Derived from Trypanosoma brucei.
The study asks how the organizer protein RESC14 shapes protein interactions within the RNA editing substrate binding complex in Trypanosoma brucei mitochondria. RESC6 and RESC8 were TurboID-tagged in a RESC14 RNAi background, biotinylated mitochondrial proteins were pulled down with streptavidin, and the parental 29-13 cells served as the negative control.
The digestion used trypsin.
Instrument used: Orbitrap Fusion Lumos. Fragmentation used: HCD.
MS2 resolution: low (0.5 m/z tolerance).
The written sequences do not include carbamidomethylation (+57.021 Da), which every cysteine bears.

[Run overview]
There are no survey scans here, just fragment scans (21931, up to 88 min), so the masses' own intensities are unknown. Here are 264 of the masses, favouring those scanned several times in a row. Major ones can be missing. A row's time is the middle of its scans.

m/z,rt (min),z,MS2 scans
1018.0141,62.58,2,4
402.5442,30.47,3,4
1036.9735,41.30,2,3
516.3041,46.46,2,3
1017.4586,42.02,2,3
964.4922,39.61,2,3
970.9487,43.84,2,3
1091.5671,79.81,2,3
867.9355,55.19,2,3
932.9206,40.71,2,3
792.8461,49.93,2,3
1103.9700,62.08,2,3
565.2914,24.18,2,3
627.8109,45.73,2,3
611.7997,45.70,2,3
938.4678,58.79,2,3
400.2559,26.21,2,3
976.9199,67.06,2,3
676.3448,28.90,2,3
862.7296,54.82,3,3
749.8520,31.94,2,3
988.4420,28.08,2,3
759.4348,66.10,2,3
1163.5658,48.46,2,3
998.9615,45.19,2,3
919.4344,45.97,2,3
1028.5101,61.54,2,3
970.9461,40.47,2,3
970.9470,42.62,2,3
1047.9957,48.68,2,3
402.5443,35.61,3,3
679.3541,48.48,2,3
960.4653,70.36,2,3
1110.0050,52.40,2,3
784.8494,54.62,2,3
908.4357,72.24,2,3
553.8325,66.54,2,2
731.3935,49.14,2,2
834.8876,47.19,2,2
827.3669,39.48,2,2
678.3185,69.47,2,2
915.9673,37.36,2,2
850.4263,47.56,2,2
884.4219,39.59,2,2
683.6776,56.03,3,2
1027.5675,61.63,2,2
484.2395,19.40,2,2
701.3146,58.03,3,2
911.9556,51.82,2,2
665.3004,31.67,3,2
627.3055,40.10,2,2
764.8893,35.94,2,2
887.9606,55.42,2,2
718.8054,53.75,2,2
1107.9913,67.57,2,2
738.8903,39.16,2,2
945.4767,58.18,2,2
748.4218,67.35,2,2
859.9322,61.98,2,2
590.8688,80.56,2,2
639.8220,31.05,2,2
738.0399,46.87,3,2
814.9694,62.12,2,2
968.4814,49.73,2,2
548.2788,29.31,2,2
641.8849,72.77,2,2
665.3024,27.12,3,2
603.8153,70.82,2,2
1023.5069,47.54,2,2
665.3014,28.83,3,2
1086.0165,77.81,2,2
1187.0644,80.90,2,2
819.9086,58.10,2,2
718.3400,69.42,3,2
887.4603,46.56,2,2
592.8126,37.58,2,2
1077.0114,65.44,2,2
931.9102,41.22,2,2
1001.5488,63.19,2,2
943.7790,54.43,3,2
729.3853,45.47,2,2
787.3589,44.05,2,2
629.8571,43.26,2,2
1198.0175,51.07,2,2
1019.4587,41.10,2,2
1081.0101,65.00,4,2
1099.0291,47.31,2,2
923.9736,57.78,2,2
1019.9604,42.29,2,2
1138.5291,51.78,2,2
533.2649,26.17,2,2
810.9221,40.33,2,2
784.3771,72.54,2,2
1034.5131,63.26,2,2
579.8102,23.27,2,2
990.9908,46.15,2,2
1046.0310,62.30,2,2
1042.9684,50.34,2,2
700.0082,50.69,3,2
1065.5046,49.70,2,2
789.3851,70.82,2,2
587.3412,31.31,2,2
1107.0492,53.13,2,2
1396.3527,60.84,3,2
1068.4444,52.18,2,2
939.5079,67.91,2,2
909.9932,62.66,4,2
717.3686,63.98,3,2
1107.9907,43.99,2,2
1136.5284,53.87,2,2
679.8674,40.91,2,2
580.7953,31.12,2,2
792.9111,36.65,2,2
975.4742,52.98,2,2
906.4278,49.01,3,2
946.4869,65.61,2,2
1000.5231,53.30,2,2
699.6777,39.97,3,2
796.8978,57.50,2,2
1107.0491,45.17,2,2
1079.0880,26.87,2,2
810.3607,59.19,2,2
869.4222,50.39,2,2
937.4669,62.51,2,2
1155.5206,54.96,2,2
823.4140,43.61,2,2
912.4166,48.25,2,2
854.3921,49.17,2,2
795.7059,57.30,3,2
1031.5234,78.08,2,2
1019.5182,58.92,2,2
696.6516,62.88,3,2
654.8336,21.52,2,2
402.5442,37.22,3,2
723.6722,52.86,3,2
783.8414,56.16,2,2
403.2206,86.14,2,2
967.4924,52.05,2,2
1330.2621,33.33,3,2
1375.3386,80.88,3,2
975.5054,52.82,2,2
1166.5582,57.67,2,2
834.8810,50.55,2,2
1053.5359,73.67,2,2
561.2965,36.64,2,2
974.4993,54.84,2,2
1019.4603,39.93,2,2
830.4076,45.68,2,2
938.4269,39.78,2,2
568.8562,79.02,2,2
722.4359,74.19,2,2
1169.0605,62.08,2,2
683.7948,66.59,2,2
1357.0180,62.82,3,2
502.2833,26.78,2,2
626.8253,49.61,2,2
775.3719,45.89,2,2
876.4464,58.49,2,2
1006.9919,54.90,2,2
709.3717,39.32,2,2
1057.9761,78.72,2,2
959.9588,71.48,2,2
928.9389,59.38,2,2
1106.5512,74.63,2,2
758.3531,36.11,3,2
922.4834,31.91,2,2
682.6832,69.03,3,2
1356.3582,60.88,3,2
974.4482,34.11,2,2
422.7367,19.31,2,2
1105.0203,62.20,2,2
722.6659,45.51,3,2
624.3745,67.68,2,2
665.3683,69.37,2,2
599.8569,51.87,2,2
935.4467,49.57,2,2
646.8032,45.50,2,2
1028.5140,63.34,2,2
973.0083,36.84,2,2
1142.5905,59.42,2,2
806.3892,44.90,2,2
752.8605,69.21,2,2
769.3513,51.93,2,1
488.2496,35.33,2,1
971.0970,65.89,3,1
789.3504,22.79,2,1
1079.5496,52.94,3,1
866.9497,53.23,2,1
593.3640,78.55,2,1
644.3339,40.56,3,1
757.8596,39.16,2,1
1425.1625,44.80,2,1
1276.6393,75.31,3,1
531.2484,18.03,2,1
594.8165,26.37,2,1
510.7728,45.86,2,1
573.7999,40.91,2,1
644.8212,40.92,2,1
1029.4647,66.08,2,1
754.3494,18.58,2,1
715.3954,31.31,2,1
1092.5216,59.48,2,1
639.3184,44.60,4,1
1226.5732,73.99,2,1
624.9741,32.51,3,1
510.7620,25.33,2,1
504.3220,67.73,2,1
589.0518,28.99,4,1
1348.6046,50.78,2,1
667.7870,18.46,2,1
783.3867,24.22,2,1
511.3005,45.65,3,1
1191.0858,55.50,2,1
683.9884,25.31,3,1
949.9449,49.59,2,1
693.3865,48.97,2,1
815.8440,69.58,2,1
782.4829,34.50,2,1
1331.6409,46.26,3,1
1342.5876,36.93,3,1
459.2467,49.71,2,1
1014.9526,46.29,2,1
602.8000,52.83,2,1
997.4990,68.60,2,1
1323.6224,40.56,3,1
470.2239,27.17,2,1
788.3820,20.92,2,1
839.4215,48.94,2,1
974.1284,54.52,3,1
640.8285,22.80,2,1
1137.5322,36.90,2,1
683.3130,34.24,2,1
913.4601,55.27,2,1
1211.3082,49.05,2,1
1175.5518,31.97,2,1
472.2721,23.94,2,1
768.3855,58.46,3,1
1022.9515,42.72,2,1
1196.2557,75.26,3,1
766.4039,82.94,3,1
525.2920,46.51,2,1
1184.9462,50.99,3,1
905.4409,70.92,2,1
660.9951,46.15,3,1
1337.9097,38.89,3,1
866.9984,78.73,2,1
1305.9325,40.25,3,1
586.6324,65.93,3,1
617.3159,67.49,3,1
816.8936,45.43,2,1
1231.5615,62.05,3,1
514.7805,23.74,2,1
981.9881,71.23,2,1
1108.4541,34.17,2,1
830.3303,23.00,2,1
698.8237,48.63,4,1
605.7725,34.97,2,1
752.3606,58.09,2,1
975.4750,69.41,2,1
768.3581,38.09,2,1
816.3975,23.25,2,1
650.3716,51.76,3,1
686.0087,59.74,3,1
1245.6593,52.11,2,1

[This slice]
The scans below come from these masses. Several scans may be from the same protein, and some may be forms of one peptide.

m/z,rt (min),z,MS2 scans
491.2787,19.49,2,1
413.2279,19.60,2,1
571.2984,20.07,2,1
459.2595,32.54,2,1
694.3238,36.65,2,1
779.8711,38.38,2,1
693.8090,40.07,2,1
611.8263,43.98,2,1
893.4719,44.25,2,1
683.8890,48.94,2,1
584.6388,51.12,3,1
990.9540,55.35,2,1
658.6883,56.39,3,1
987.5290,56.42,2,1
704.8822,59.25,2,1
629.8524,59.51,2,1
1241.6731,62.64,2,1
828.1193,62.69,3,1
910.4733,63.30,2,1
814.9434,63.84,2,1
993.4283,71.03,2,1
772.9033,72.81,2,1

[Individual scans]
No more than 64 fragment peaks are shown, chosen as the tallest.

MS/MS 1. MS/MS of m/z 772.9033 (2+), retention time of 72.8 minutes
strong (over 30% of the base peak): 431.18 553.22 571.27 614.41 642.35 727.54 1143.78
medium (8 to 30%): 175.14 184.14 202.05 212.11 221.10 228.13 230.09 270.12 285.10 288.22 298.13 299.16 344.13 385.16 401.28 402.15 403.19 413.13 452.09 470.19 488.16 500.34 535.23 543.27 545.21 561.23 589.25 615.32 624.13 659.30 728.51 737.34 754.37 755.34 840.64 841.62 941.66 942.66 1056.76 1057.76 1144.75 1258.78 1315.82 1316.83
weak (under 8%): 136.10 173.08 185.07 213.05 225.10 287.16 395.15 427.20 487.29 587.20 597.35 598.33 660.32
Top hit: NDGDSDTLLNVLLR
Certainty: confident
Identified fragments:
- 175.14: y1
- 288.22: y2
- 401.28: y3
- 500.34: y4
- 614.41: y5
- 727.54: y6
- 840.64: y7
- 941.66: y8
- 1056.76: y9
- 1143.78: y10
- 1258.78: y11
- 1315.82: y12
- 230.09: b2
- 287.16: b3
- 402.15: b4
- 597.35: y5-NH3
- 212.11: b2-H2O
- 270.12: b3-NH3
- 385.16: b4-NH3
- 587.20: b6-NH3
- 202.05: a2
- 615.32: y5 isotope
- 728.51: y6 isotope
- 841.62: y7 isotope
- 942.66: y8 isotope
- 1057.76: y9 isotope
- 1144.75: y10 isotope
- 1316.83: y12 isotope

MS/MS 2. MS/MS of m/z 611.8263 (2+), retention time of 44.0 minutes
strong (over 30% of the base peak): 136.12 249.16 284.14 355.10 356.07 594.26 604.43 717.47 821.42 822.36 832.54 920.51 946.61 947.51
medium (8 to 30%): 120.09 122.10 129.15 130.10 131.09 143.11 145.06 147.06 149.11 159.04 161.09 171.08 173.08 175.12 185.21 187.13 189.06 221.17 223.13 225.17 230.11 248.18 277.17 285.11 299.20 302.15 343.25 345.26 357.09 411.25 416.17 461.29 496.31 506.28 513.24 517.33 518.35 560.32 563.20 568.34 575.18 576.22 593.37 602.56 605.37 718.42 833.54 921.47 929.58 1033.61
Top hit: YLNDISTAGLR
Certainty: confident
Identified fragments:
- 175.12: y1
- 345.26: y3
- 416.17: y4
- 517.33: y5
- 604.43: y6
- 717.47: y7
- 832.54: y8
- 946.61: y9
- 277.17: b2
- 506.28: b4
- 249.16: a2
- 605.37: y6 isotope
- 718.42: y7 isotope
- 833.54: y8 isotope
- 947.51: y9 isotope

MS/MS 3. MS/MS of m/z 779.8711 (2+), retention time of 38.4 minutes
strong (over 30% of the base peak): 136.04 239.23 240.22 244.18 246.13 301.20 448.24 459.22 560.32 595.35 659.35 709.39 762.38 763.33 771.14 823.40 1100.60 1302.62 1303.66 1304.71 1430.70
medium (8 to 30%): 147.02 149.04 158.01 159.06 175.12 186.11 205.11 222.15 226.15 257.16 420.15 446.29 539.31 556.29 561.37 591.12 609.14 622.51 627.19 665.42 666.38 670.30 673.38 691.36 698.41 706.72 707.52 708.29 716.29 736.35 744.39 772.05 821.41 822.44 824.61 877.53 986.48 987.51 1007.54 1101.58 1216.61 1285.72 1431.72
Top hit: KQSDNYNNFFGPK
Certainty: confident
Identified fragments:
- 147.02: y1
- 244.18: y2
- 301.20: y3
- 448.24: y4
- 595.35: y5
- 709.39: y6
- 823.40: y7
- 986.48: y8
- 1100.60: y9
- 1302.62: y11
- 1430.70: y12
- 716.29: y12 2+
- 257.16: b2
- 459.22: b4
- 736.35: b6
- 226.15: y2-H2O
- 691.36: y6-H2O
- 239.23: b2-H2O
- 240.22: b2-NH3
- 556.29: b5-NH3
- 771.14: precursor-H2O 2+
- 136.04: Imm-Y
- 1101.58: y9 isotope
- 1303.66: y11 isotope
- 1431.72: y12 isotope

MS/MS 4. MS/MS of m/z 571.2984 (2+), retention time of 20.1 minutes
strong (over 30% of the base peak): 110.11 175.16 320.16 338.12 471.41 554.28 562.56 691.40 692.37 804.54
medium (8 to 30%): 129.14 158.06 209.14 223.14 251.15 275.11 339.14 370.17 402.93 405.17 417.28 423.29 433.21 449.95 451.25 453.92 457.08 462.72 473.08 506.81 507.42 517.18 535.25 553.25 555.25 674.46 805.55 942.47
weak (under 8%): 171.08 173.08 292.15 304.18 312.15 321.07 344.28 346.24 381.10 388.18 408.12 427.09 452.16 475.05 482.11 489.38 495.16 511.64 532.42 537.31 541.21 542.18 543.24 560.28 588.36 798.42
Top hit: EAHLHHLER
Certainty: confident
Identified fragments:
- 175.16: y1
- 304.18: y2
- 417.28: y3
- 554.28: y4
- 691.40: y5
- 346.24: y5 2+
- 804.54: y6
- 402.93: y6 2+
- 471.41: y7 2+
- 506.81: y8 2+
- 338.12: b3
- 451.25: b4
- 588.36: b5
- 158.06: y1-NH3
- 537.31: y4-NH3
- 674.46: y5-NH3
- 320.16: b3-H2O
- 433.21: b4-H2O
- 173.08: a2
- 423.29: a4
- 560.28: a5
- 562.56: precursor-H2O 2+
- 110.11: Imm-H
- 555.25: y4 isotope
- 692.37: y5 isotope
- 805.55: y6 isotope

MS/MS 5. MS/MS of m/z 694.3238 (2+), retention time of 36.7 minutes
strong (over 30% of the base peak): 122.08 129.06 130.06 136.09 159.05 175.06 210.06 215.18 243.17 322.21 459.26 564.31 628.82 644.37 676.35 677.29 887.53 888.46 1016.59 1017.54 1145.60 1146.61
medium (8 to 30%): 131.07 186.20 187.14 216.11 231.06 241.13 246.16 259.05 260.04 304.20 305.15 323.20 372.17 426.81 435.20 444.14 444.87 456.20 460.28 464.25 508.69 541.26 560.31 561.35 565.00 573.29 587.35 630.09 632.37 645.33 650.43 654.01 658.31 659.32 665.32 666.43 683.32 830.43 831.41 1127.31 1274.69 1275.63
Top hit: LEEEGWGQHFR
Certainty: confident
Identified fragments:
- 175.06: y1
- 322.21: y2
- 459.26: y3
- 587.35: y4
- 644.37: y5
- 830.43: y6
- 887.53: y7
- 1016.59: y8
- 508.69: y8 2+
- 1145.60: y9
- 573.29: y9 2+
- 1274.69: y10
- 243.17: b2
- 372.17: b3
- 304.20: y2-H2O
- 215.18: a2
- 159.05: Imm-W
- 460.28: y3 isotope
- 645.33: y5 isotope
- 831.41: y6 isotope
- 888.46: y7 isotope
- 1017.54: y8 isotope
- 1146.61: y9 isotope

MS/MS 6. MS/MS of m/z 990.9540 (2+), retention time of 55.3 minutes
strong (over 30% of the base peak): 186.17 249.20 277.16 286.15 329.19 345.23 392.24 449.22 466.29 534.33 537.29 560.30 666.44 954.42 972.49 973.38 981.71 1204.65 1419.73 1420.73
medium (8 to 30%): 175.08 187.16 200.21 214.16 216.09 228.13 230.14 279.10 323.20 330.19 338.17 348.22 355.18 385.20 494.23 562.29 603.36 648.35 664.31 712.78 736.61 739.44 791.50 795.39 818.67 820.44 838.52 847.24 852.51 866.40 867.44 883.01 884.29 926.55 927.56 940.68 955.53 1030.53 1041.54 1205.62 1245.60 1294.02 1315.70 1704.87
Top hit: YLDGLSQYDMEEAKYGV
Certainty: confident
Identified fragments:
- 175.08: y2
- 338.17: y3
- 466.29: y4
- 537.29: y5
- 666.44: y6
- 795.39: y7
- 926.55: y8
- 1041.54: y9
- 1204.65: y10
- 1419.73: y12
- 1704.87: y15
- 277.16: b2
- 392.24: b3
- 449.22: b4
- 562.29: b5
- 1315.70: b11
- 648.35: y6-H2O
- 249.20: a2
- 534.33: a5
- 981.71: precursor-H2O 2+
- 1205.62: y10 isotope
- 1420.73: y12 isotope

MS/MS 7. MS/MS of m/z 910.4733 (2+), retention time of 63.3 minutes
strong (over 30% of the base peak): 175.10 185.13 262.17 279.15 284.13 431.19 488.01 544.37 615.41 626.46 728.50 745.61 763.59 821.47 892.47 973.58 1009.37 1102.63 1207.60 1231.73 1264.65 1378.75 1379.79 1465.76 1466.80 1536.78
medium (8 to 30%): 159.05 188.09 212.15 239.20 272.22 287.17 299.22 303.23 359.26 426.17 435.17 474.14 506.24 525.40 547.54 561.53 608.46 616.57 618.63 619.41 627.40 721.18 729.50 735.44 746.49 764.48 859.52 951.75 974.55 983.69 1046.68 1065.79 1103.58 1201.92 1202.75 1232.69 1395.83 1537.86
Top hit: LAVASFEENMLALQQR
Certainty: confident
Identified fragments:
- 175.10: y1
- 303.23: y2
- 431.19: y3
- 544.37: y4
- 615.41: y5
- 728.50: y6
- 859.52: y7
- 973.58: y8
- 1102.63: y9
- 1231.73: y10
- 1378.75: y11
- 1465.76: y12
- 1536.78: y13
- 185.13: b2
- 284.13: b3
- 729.50: y6 isotope
- 974.55: y8 isotope
- 1103.58: y9 isotope
- 1232.69: y10 isotope
- 1379.79: y11 isotope
- 1466.80: y12 isotope
- 1537.86: y13 isotope

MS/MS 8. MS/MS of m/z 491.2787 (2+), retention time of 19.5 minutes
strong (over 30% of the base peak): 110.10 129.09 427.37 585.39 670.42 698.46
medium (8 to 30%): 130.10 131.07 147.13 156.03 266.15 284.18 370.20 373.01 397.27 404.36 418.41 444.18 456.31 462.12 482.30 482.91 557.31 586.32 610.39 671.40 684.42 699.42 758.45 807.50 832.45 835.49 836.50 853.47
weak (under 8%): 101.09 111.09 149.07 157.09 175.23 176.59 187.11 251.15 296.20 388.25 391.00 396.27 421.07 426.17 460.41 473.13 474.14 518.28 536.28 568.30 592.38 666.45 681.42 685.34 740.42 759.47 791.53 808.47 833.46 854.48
Top hit: RVAEELHK
Certainty: confident
Identified fragments:
- 147.13: y1
- 284.18: y2
- 397.27: y3
- 456.31: b4
- 585.39: b5
- 698.46: b6
- 835.49: b7
- 418.41: b7 2+
- 266.15: y2-H2O
- 568.30: b5-NH3
- 681.42: b6-NH3
- 557.31: a5
- 670.42: a6
- 129.09: a1 or y1-H2O
- 807.50: y7-H2O or a7
- 482.30: precursor-H2O 2+
- 110.10: Imm-H
- 586.32: b5 isotope
- 699.42: b6 isotope
- 836.50: b7 isotope

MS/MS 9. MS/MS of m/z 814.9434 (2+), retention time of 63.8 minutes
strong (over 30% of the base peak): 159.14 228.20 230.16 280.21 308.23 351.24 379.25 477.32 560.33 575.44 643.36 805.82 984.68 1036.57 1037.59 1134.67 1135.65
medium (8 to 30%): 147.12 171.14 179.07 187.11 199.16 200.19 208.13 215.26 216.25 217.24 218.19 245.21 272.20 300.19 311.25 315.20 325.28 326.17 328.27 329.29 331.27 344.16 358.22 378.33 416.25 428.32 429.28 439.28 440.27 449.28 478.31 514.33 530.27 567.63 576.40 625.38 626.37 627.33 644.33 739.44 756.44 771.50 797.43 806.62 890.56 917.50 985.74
Top hit: QPVAVPFEADPFLAK
Certainty: confident
Identified fragments:
- 147.12: y1
- 331.27: y3
- 575.44: y5
- 890.56: y8
- 1134.67: y10
- 325.28: b3
- 739.44: b7
- 208.13: b2-H2O
- 308.23: b3-NH3
- 378.33: b4-H2O
- 379.25: b4-NH3
- 477.32: b5-H2O
- 1036.57: b10-H2O
- 805.82: precursor-H2O 2+
- 576.40: y5 isotope
- 1135.65: y10 isotope

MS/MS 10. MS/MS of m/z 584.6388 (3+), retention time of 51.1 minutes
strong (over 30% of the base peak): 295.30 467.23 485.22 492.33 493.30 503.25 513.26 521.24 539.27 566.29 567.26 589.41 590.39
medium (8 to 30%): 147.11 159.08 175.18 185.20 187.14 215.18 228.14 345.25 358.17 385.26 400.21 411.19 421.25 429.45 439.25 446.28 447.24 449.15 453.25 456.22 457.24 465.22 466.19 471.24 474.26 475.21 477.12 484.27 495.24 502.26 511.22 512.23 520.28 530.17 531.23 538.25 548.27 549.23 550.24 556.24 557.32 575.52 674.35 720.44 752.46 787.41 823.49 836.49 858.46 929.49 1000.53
Top hit: KAEEESLAAAYPFLGR
Certainty: confident
Identified fragments:
- 175.18: y1
- 345.25: y3
- 492.33: y4
- 589.41: y5
- 295.30: y5 2+
- 752.46: y6
- 823.49: y7
- 674.35: b6
- 787.41: b7
- 858.46: b8
- 929.49: b9
- 465.22: b9 2+
- 1000.53: b10
- 215.18: y2-NH3
- 590.39: y5 isotope

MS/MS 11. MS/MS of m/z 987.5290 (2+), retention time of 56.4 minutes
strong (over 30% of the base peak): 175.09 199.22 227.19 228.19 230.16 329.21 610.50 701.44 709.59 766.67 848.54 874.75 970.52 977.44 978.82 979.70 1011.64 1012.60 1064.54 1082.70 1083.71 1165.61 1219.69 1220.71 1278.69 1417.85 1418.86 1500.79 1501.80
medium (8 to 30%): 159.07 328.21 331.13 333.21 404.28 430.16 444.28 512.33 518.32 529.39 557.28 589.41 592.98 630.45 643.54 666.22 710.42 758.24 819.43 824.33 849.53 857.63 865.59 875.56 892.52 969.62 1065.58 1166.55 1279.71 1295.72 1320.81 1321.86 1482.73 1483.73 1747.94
Top hit: IITDNPTHAYFASLAAIR
Certainty: confident
Identified fragments:
- 175.09: y1
- 630.45: y6
- 701.44: y7
- 848.54: y8
- 1011.64: y9
- 1082.70: y10
- 1219.69: y11
- 610.50: y11 2+
- 1320.81: y12
- 1417.85: y13
- 709.59: y13 2+
- 766.67: y14 2+
- 1747.94: y16
- 874.75: y16 2+
- 227.19: b2
- 328.21: b3
- 557.28: b5
- 892.52: b8
- 865.59: y16-H2O 2+
- 199.22: a2
- 529.39: a5
- 978.82: precursor-H2O 2+
- 849.53: y8 isotope
- 1012.60: y9 isotope
- 1083.71: y10 isotope
- 1220.71: y11 isotope
- 1321.86: y12 isotope
- 1418.86: y13 isotope

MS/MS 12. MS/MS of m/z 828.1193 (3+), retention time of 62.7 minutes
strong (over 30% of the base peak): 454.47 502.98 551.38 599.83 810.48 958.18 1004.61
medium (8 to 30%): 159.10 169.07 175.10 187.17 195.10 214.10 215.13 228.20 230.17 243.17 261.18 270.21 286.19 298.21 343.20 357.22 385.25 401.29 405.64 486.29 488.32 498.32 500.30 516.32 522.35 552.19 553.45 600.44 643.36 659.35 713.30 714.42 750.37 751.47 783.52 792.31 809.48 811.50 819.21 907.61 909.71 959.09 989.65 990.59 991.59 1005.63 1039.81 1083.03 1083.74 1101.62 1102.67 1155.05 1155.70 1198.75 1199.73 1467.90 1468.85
Top hit: GEVLTPAFSLPATPPPPPPPAVSSR
Certainty: fairly confident
Identified fragments:
- 713.30: y7
- 357.22: y7 2+
- 810.48: y8
- 907.61: y9
- 454.47: y9 2+
- 1004.61: y10
- 502.98: y10 2+
- 1101.62: y11
- 551.38: y11 2+
- 1198.75: y12
- 599.83: y12 2+
- 1467.90: y15
- 187.17: b2
- 286.19: b3
- 500.30: b5
- 169.07: b2-H2O
- 159.10: a2
- 175.10: y1 or y3 2+
- 811.50: y8 isotope
- 1005.63: y10 isotope
- 1102.67: y11 isotope
- 1199.73: y12 isotope
- 1468.85: y15 isotope

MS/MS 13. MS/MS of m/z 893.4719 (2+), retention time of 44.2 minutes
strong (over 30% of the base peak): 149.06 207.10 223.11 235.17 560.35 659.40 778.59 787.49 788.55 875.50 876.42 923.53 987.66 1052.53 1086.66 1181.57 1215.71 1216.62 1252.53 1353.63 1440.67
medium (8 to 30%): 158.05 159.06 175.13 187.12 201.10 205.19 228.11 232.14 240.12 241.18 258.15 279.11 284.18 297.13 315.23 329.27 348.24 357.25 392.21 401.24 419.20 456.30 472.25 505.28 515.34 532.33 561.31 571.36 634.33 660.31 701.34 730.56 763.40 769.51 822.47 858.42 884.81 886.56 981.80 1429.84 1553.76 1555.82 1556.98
Top hit: KEVDVEVTVPSAPPYR
Certainty: confident
Identified fragments:
- 175.13: y1
- 532.33: y4
- 787.49: y7
- 886.56: y8
- 987.66: y9
- 1086.66: y10
- 1215.71: y11
- 1429.84: y13
- 258.15: b2
- 357.25: b3
- 472.25: b4
- 571.36: b5
- 158.05: y1-NH3
- 515.34: y4-NH3
- 769.51: y7-H2O
- 240.12: b2-H2O
- 241.18: b2-NH3
- 329.27: a3
- 884.81: precursor-H2O 2+
- 788.55: y7 isotope
- 1216.62: y11 isotope

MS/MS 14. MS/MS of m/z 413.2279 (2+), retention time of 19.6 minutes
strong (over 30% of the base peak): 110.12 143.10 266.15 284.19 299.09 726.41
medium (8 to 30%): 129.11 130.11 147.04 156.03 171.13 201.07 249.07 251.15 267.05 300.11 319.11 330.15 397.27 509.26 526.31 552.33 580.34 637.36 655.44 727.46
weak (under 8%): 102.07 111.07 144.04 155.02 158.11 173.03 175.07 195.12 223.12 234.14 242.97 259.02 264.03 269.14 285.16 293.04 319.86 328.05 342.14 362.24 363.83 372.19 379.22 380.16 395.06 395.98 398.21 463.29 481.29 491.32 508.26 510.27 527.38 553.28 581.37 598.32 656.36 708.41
Against scan 8, the neutral mass is about 156.10 Da lighter. Shared peaks include that scan's y1, y2 and y3.
Top hit: VAEELHK
Certainty: confident
Identified fragments:
- 147.04: y1
- 284.19: y2
- 397.27: y3
- 526.31: y4
- 655.44: y5
- 726.41: y6
- 171.13: b2
- 129.11: y1-H2O
- 266.15: y2-H2O
- 379.22: y3-H2O
- 508.26: y4-H2O
- 509.26: y4-NH3
- 637.36: y5-H2O
- 708.41: y6-H2O
- 143.10: a2
- 110.12: Imm-H
- 398.21: y3 isotope
- 510.27: y4-NH3 isotope
- 656.36: y5 isotope
- 727.46: y6 isotope

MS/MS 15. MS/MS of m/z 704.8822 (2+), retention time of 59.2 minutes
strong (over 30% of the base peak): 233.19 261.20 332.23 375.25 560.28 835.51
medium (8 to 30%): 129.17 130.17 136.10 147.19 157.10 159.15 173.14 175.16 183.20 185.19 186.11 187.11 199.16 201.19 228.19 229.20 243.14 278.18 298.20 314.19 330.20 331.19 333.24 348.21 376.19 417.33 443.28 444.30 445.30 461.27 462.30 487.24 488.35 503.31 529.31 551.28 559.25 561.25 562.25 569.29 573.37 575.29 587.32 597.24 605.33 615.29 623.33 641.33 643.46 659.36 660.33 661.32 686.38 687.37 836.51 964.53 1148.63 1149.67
Top hit: FIALEPYSIPMK
Certainty: confident
Identified fragments:
- 147.19: y1
- 278.18: y2
- 375.25: y3
- 488.35: y4
- 575.29: y5
- 835.51: y7
- 964.53: y8
- 1148.63: y10
- 261.20: b2
- 332.23: b3
- 445.30: b4
- 129.17: y1-H2O
- 130.17: y1-NH3
- 243.14: b2-H2O
- 314.19: b3-H2O
- 233.19: a2
- 417.33: a4
- 643.46: a6
- 136.10: Imm-Y
- 376.19: y3 isotope
- 836.51: y7 isotope
- 1149.67: y10 isotope

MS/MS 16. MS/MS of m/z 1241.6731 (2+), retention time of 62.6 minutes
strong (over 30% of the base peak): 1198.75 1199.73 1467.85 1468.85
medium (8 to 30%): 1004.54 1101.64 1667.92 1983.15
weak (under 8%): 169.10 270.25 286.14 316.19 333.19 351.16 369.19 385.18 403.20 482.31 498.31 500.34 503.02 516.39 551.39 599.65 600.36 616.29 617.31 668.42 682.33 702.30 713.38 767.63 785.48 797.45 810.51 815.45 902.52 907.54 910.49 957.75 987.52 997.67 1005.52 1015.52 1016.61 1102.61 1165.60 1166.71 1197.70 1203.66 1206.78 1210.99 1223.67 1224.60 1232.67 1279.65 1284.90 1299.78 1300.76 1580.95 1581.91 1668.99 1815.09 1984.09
The same neutral mass as scan 12, in a different charge state and at about the same time. Recurring here: scan 12's b5, y7, y8, y9, y10, y11, y12 and y15.
Top hit: GEVLTPAFSLPATPPPPPPPAVSSR
Certainty: confident
Identified fragments:
- 616.29: y6
- 713.38: y7
- 810.51: y8
- 907.54: y9
- 1004.54: y10
- 1101.64: y11
- 1198.75: y12
- 1299.78: y13
- 1467.85: y15
- 1580.95: y16
- 1667.92: y17
- 1815.09: y18
- 1983.15: y20
- 286.14: b3
- 500.34: b5
- 668.42: b7
- 815.45: b8
- 902.52: b9
- 1015.52: b10
- 169.10: b2-H2O
- 482.31: b5-H2O
- 797.45: b8-H2O
- 997.67: b10-H2O
- 1165.60: b12-H2O
- 1232.67: precursor-H2O 2+
- 1005.52: y10 isotope
- 1016.61: b10 isotope
- 1102.61: y11 isotope
- 1166.71: b12-H2O isotope
- 1199.73: y12 isotope
- 1300.76: y13 isotope
- 1468.85: y15 isotope
- 1581.91: y16 isotope
- 1668.99: y17 isotope
- 1984.09: y20 isotope

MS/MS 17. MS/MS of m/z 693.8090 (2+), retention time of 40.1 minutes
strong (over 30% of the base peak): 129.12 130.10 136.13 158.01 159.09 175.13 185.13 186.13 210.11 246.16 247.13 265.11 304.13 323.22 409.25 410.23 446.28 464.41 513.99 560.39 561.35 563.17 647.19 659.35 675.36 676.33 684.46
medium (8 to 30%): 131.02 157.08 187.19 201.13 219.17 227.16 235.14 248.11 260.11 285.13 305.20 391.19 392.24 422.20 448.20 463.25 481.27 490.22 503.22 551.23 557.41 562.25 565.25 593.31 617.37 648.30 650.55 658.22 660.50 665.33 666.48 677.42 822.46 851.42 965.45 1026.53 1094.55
Top hit: no confident match

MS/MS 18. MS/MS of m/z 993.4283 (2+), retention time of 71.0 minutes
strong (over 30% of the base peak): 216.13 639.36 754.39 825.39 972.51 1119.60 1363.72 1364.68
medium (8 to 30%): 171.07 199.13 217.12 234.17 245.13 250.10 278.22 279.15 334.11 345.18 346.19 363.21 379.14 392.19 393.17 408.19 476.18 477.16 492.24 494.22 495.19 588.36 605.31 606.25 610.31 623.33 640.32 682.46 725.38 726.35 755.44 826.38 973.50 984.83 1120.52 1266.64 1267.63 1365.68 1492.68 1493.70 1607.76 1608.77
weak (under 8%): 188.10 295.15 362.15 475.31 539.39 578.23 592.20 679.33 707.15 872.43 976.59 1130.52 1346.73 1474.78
Top hit: TNYDEPFFFADFEESK
Certainty: confident
Identified fragments:
- 234.17: y2
- 363.21: y3
- 492.24: y4
- 639.36: y5
- 754.39: y6
- 825.39: y7
- 972.51: y8
- 1119.60: y9
- 1266.64: y10
- 1363.72: y11
- 682.46: y11 2+
- 1492.68: y12
- 1607.76: y13
- 216.13: b2
- 379.14: b3
- 494.22: b4
- 623.33: b5
- 345.18: y3-H2O
- 475.31: y4-NH3
- 1346.73: y11-NH3
- 1474.78: y12-H2O
- 199.13: b2-NH3
- 362.15: b3-NH3
- 476.18: b4-H2O
- 477.16: b4-NH3
- 605.31: b5-H2O
- 606.25: b5-NH3
- 188.10: a2
- 495.19: b4 isotope
- 640.32: y5 isotope
- 755.44: y6 isotope
- 826.38: y7 isotope
- 973.50: y8 isotope
- 1120.52: y9 isotope
- 1267.63: y10 isotope
- 1364.68: y11 isotope
- 1493.70: y12 isotope
- 1608.77: y13 isotope

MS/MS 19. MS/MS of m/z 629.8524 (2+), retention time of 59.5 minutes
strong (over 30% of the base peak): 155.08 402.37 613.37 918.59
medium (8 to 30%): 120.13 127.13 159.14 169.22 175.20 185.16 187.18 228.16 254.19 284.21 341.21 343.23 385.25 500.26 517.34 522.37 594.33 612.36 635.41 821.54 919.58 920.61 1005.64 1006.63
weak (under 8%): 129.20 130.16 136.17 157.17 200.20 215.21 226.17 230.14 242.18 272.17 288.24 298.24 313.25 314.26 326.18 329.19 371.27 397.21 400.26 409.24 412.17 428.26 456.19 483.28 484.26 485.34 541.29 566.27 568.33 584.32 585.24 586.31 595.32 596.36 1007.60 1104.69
Top hit: GPVSPWLLYAR
Certainty: confident
Identified fragments:
- 175.20: y1
- 409.24: y3
- 522.37: y4
- 635.41: y5
- 821.54: y6
- 918.59: y7
- 1005.64: y8
- 1104.69: y9
- 155.08: b2
- 254.19: b3
- 341.21: b4
- 157.17: y1-H2O
- 228.16: y2-H2O
- 127.13: a2
- 226.17: a3
- 313.25: a4
- 596.36: a6
- 136.17: Imm-Y
- 159.14: Imm-W
- 919.58: y7 isotope
- 1006.63: y8 isotope

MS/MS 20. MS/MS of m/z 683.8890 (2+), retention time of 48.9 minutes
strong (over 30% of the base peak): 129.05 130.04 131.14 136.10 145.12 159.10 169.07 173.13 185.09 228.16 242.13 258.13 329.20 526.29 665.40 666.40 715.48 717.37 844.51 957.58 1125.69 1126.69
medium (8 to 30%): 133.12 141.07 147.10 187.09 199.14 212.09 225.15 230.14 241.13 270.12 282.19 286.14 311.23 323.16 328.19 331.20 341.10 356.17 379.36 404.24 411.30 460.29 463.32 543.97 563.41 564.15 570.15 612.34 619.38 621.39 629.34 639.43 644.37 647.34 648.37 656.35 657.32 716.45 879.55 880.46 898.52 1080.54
Top hit: LQPALEAALNQAK
Certainty: fairly confident
Identified fragments:
- 147.10: y1
- 460.29: y4
- 644.37: y6
- 715.48: y7
- 844.51: y8
- 957.58: y9
- 1125.69: y11
- 563.41: y11 2+
- 242.13: b2
- 129.05: y1-H2O
- 328.19: y3-H2O
- 225.15: b2-NH3
- 311.23: a3
- 879.55: a9
- 1126.69: y11 isotope

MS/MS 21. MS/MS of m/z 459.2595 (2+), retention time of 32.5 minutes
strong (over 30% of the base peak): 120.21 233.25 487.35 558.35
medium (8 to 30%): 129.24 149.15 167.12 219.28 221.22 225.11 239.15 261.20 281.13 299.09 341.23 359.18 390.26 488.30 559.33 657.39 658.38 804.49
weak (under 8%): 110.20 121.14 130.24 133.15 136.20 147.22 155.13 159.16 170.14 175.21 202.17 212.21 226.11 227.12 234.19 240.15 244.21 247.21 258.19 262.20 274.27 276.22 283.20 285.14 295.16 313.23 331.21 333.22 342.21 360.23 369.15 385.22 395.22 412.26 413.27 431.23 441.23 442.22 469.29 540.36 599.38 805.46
Top hit: IFVAPGGEK
Certainty: confident
Identified fragments:
- 147.22: y1
- 276.22: y2
- 333.22: y3
- 390.26: y4
- 487.35: y5
- 558.35: y6
- 657.39: y7
- 804.49: y8
- 261.20: b2
- 431.23: b4
- 129.24: y1-H2O
- 258.19: y2-H2O
- 469.29: y5-H2O
- 540.36: y6-H2O
- 413.27: b4-H2O
- 233.25: a2
- 120.21: Imm-F
- 488.30: y5 isotope
- 559.33: y6 isotope
- 658.38: y7 isotope
- 805.46: y8 isotope

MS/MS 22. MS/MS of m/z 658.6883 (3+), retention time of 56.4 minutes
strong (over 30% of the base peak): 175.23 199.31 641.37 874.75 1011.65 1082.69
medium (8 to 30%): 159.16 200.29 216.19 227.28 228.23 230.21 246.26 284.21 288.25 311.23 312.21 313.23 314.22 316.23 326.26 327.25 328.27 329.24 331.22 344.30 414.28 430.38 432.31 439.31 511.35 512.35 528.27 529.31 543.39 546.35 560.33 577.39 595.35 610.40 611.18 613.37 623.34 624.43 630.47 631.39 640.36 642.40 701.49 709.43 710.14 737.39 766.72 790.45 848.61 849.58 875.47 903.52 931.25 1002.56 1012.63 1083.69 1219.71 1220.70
The same neutral mass as scan 11, in a different charge state and at about the same time. Recurring here: scan 11's y8, y9, y10, y11, y11 2+, y13 2+, y14 2+ and y16 2+.
Top hit: IITDNPTHAYFASLAAIR
Certainty: confident
Identified fragments:
- 175.23: y1
- 288.25: y2
- 430.38: y4
- 543.39: y5
- 630.47: y6
- 701.49: y7
- 848.61: y8
- 1011.65: y9
- 1082.69: y10
- 1219.71: y11
- 610.40: y11 2+
- 709.43: y13 2+
- 766.72: y14 2+
- 874.75: y16 2+
- 931.25: y17 2+
- 227.28: b2
- 328.27: b3
- 875.47: b8-NH3
- 199.31: a2
- 849.58: y8 isotope
- 1012.63: y9 isotope
- 1083.69: y10 isotope
- 1220.70: y11 isotope

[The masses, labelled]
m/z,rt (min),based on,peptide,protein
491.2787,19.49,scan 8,RVAEELHK,Uncharacterized protein (Q38AG1)
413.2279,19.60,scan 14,VAEELHK,Uncharacterized protein (Q38AG1)
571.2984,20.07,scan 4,EAHLHHLER,MPSS3
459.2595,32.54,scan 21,IFVAPGGEK,Uncharacterized protein (Q38AG1)
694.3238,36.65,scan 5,LEEEGWGQHFR,Uncharacterized protein (Q383D1)
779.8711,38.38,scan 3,KQSDNYNNFFGPK,Ribokinase (Q387E8)
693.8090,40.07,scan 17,unassigned,-
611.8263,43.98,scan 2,YLNDISTAGLR,IQ calmodulin-binding protein (Q4FKC2)
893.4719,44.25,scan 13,KEVDVEVTVPSAPPYR,IQ calmodulin-binding protein (Q4FKC2)
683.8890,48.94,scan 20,LQPALEAALNQAK,Uncharacterized protein (Q384X3)
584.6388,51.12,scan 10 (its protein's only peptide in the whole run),KAEEESLAAAYPFLGR,Tb08.4A8.470 (rests on one peptide)
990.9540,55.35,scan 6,YLDGLSQYDMEEAKYGV,Uncharacterized protein (Q38AG1)
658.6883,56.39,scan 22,IITDNPTHAYFASLAAIR,Uncharacterized protein (Q384X3)
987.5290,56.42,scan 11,IITDNPTHAYFASLAAIR,Uncharacterized protein (Q384X3)
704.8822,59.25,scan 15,FIALEPYSIPMK,Uncharacterized protein (Q384X3)
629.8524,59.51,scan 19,GPVSPWLLYAR,MPSS3
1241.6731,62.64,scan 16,GEVLTPAFSLPATPPPPPPPAVSSR,MPSS3
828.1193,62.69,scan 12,GEVLTPAFSLPATPPPPPPPAVSSR,MPSS3
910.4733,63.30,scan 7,LAVASFEENMLALQQR,MPSS3
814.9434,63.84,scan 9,QPVAVPFEADPFLAK,Tb03.48K5.800
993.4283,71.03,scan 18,TNYDEPFFFADFEESK,Uncharacterized protein (Q383B7)
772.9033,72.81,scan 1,NDGDSDTLLNVLLR,MPSS3

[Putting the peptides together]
- Scans 1, 4, 7, 12, 16 and 19: 5 peptides of Mitochondrial 3' processome subunit 3 (MPSS3, A0A120KVW2). These scans cover residues 73-88, 509-522, 649-673, 776-786 and 864-872 of its 1136 residues.
- Scans 2 and 13: 2 peptides of IQ calmodulin-binding protein (Tb11.1220, Q4FKC2). These scans cover residues 55-65 and 404-419 of its 485 residues.
- Scans 6, 8, 14 and 21: 4 peptides of Uncharacterized protein (Tb10.6k15.2510, Q38AG1). These scans cover residues 141-149, 156-163 and 239-255 of its 255 residues.
- Scans 11, 15, 20 and 22: 3 peptides of Uncharacterized protein (Tb11.02.4810, Q384X3). These scans cover residues 260-277, 342-353 and 568-580 of its 607 residues.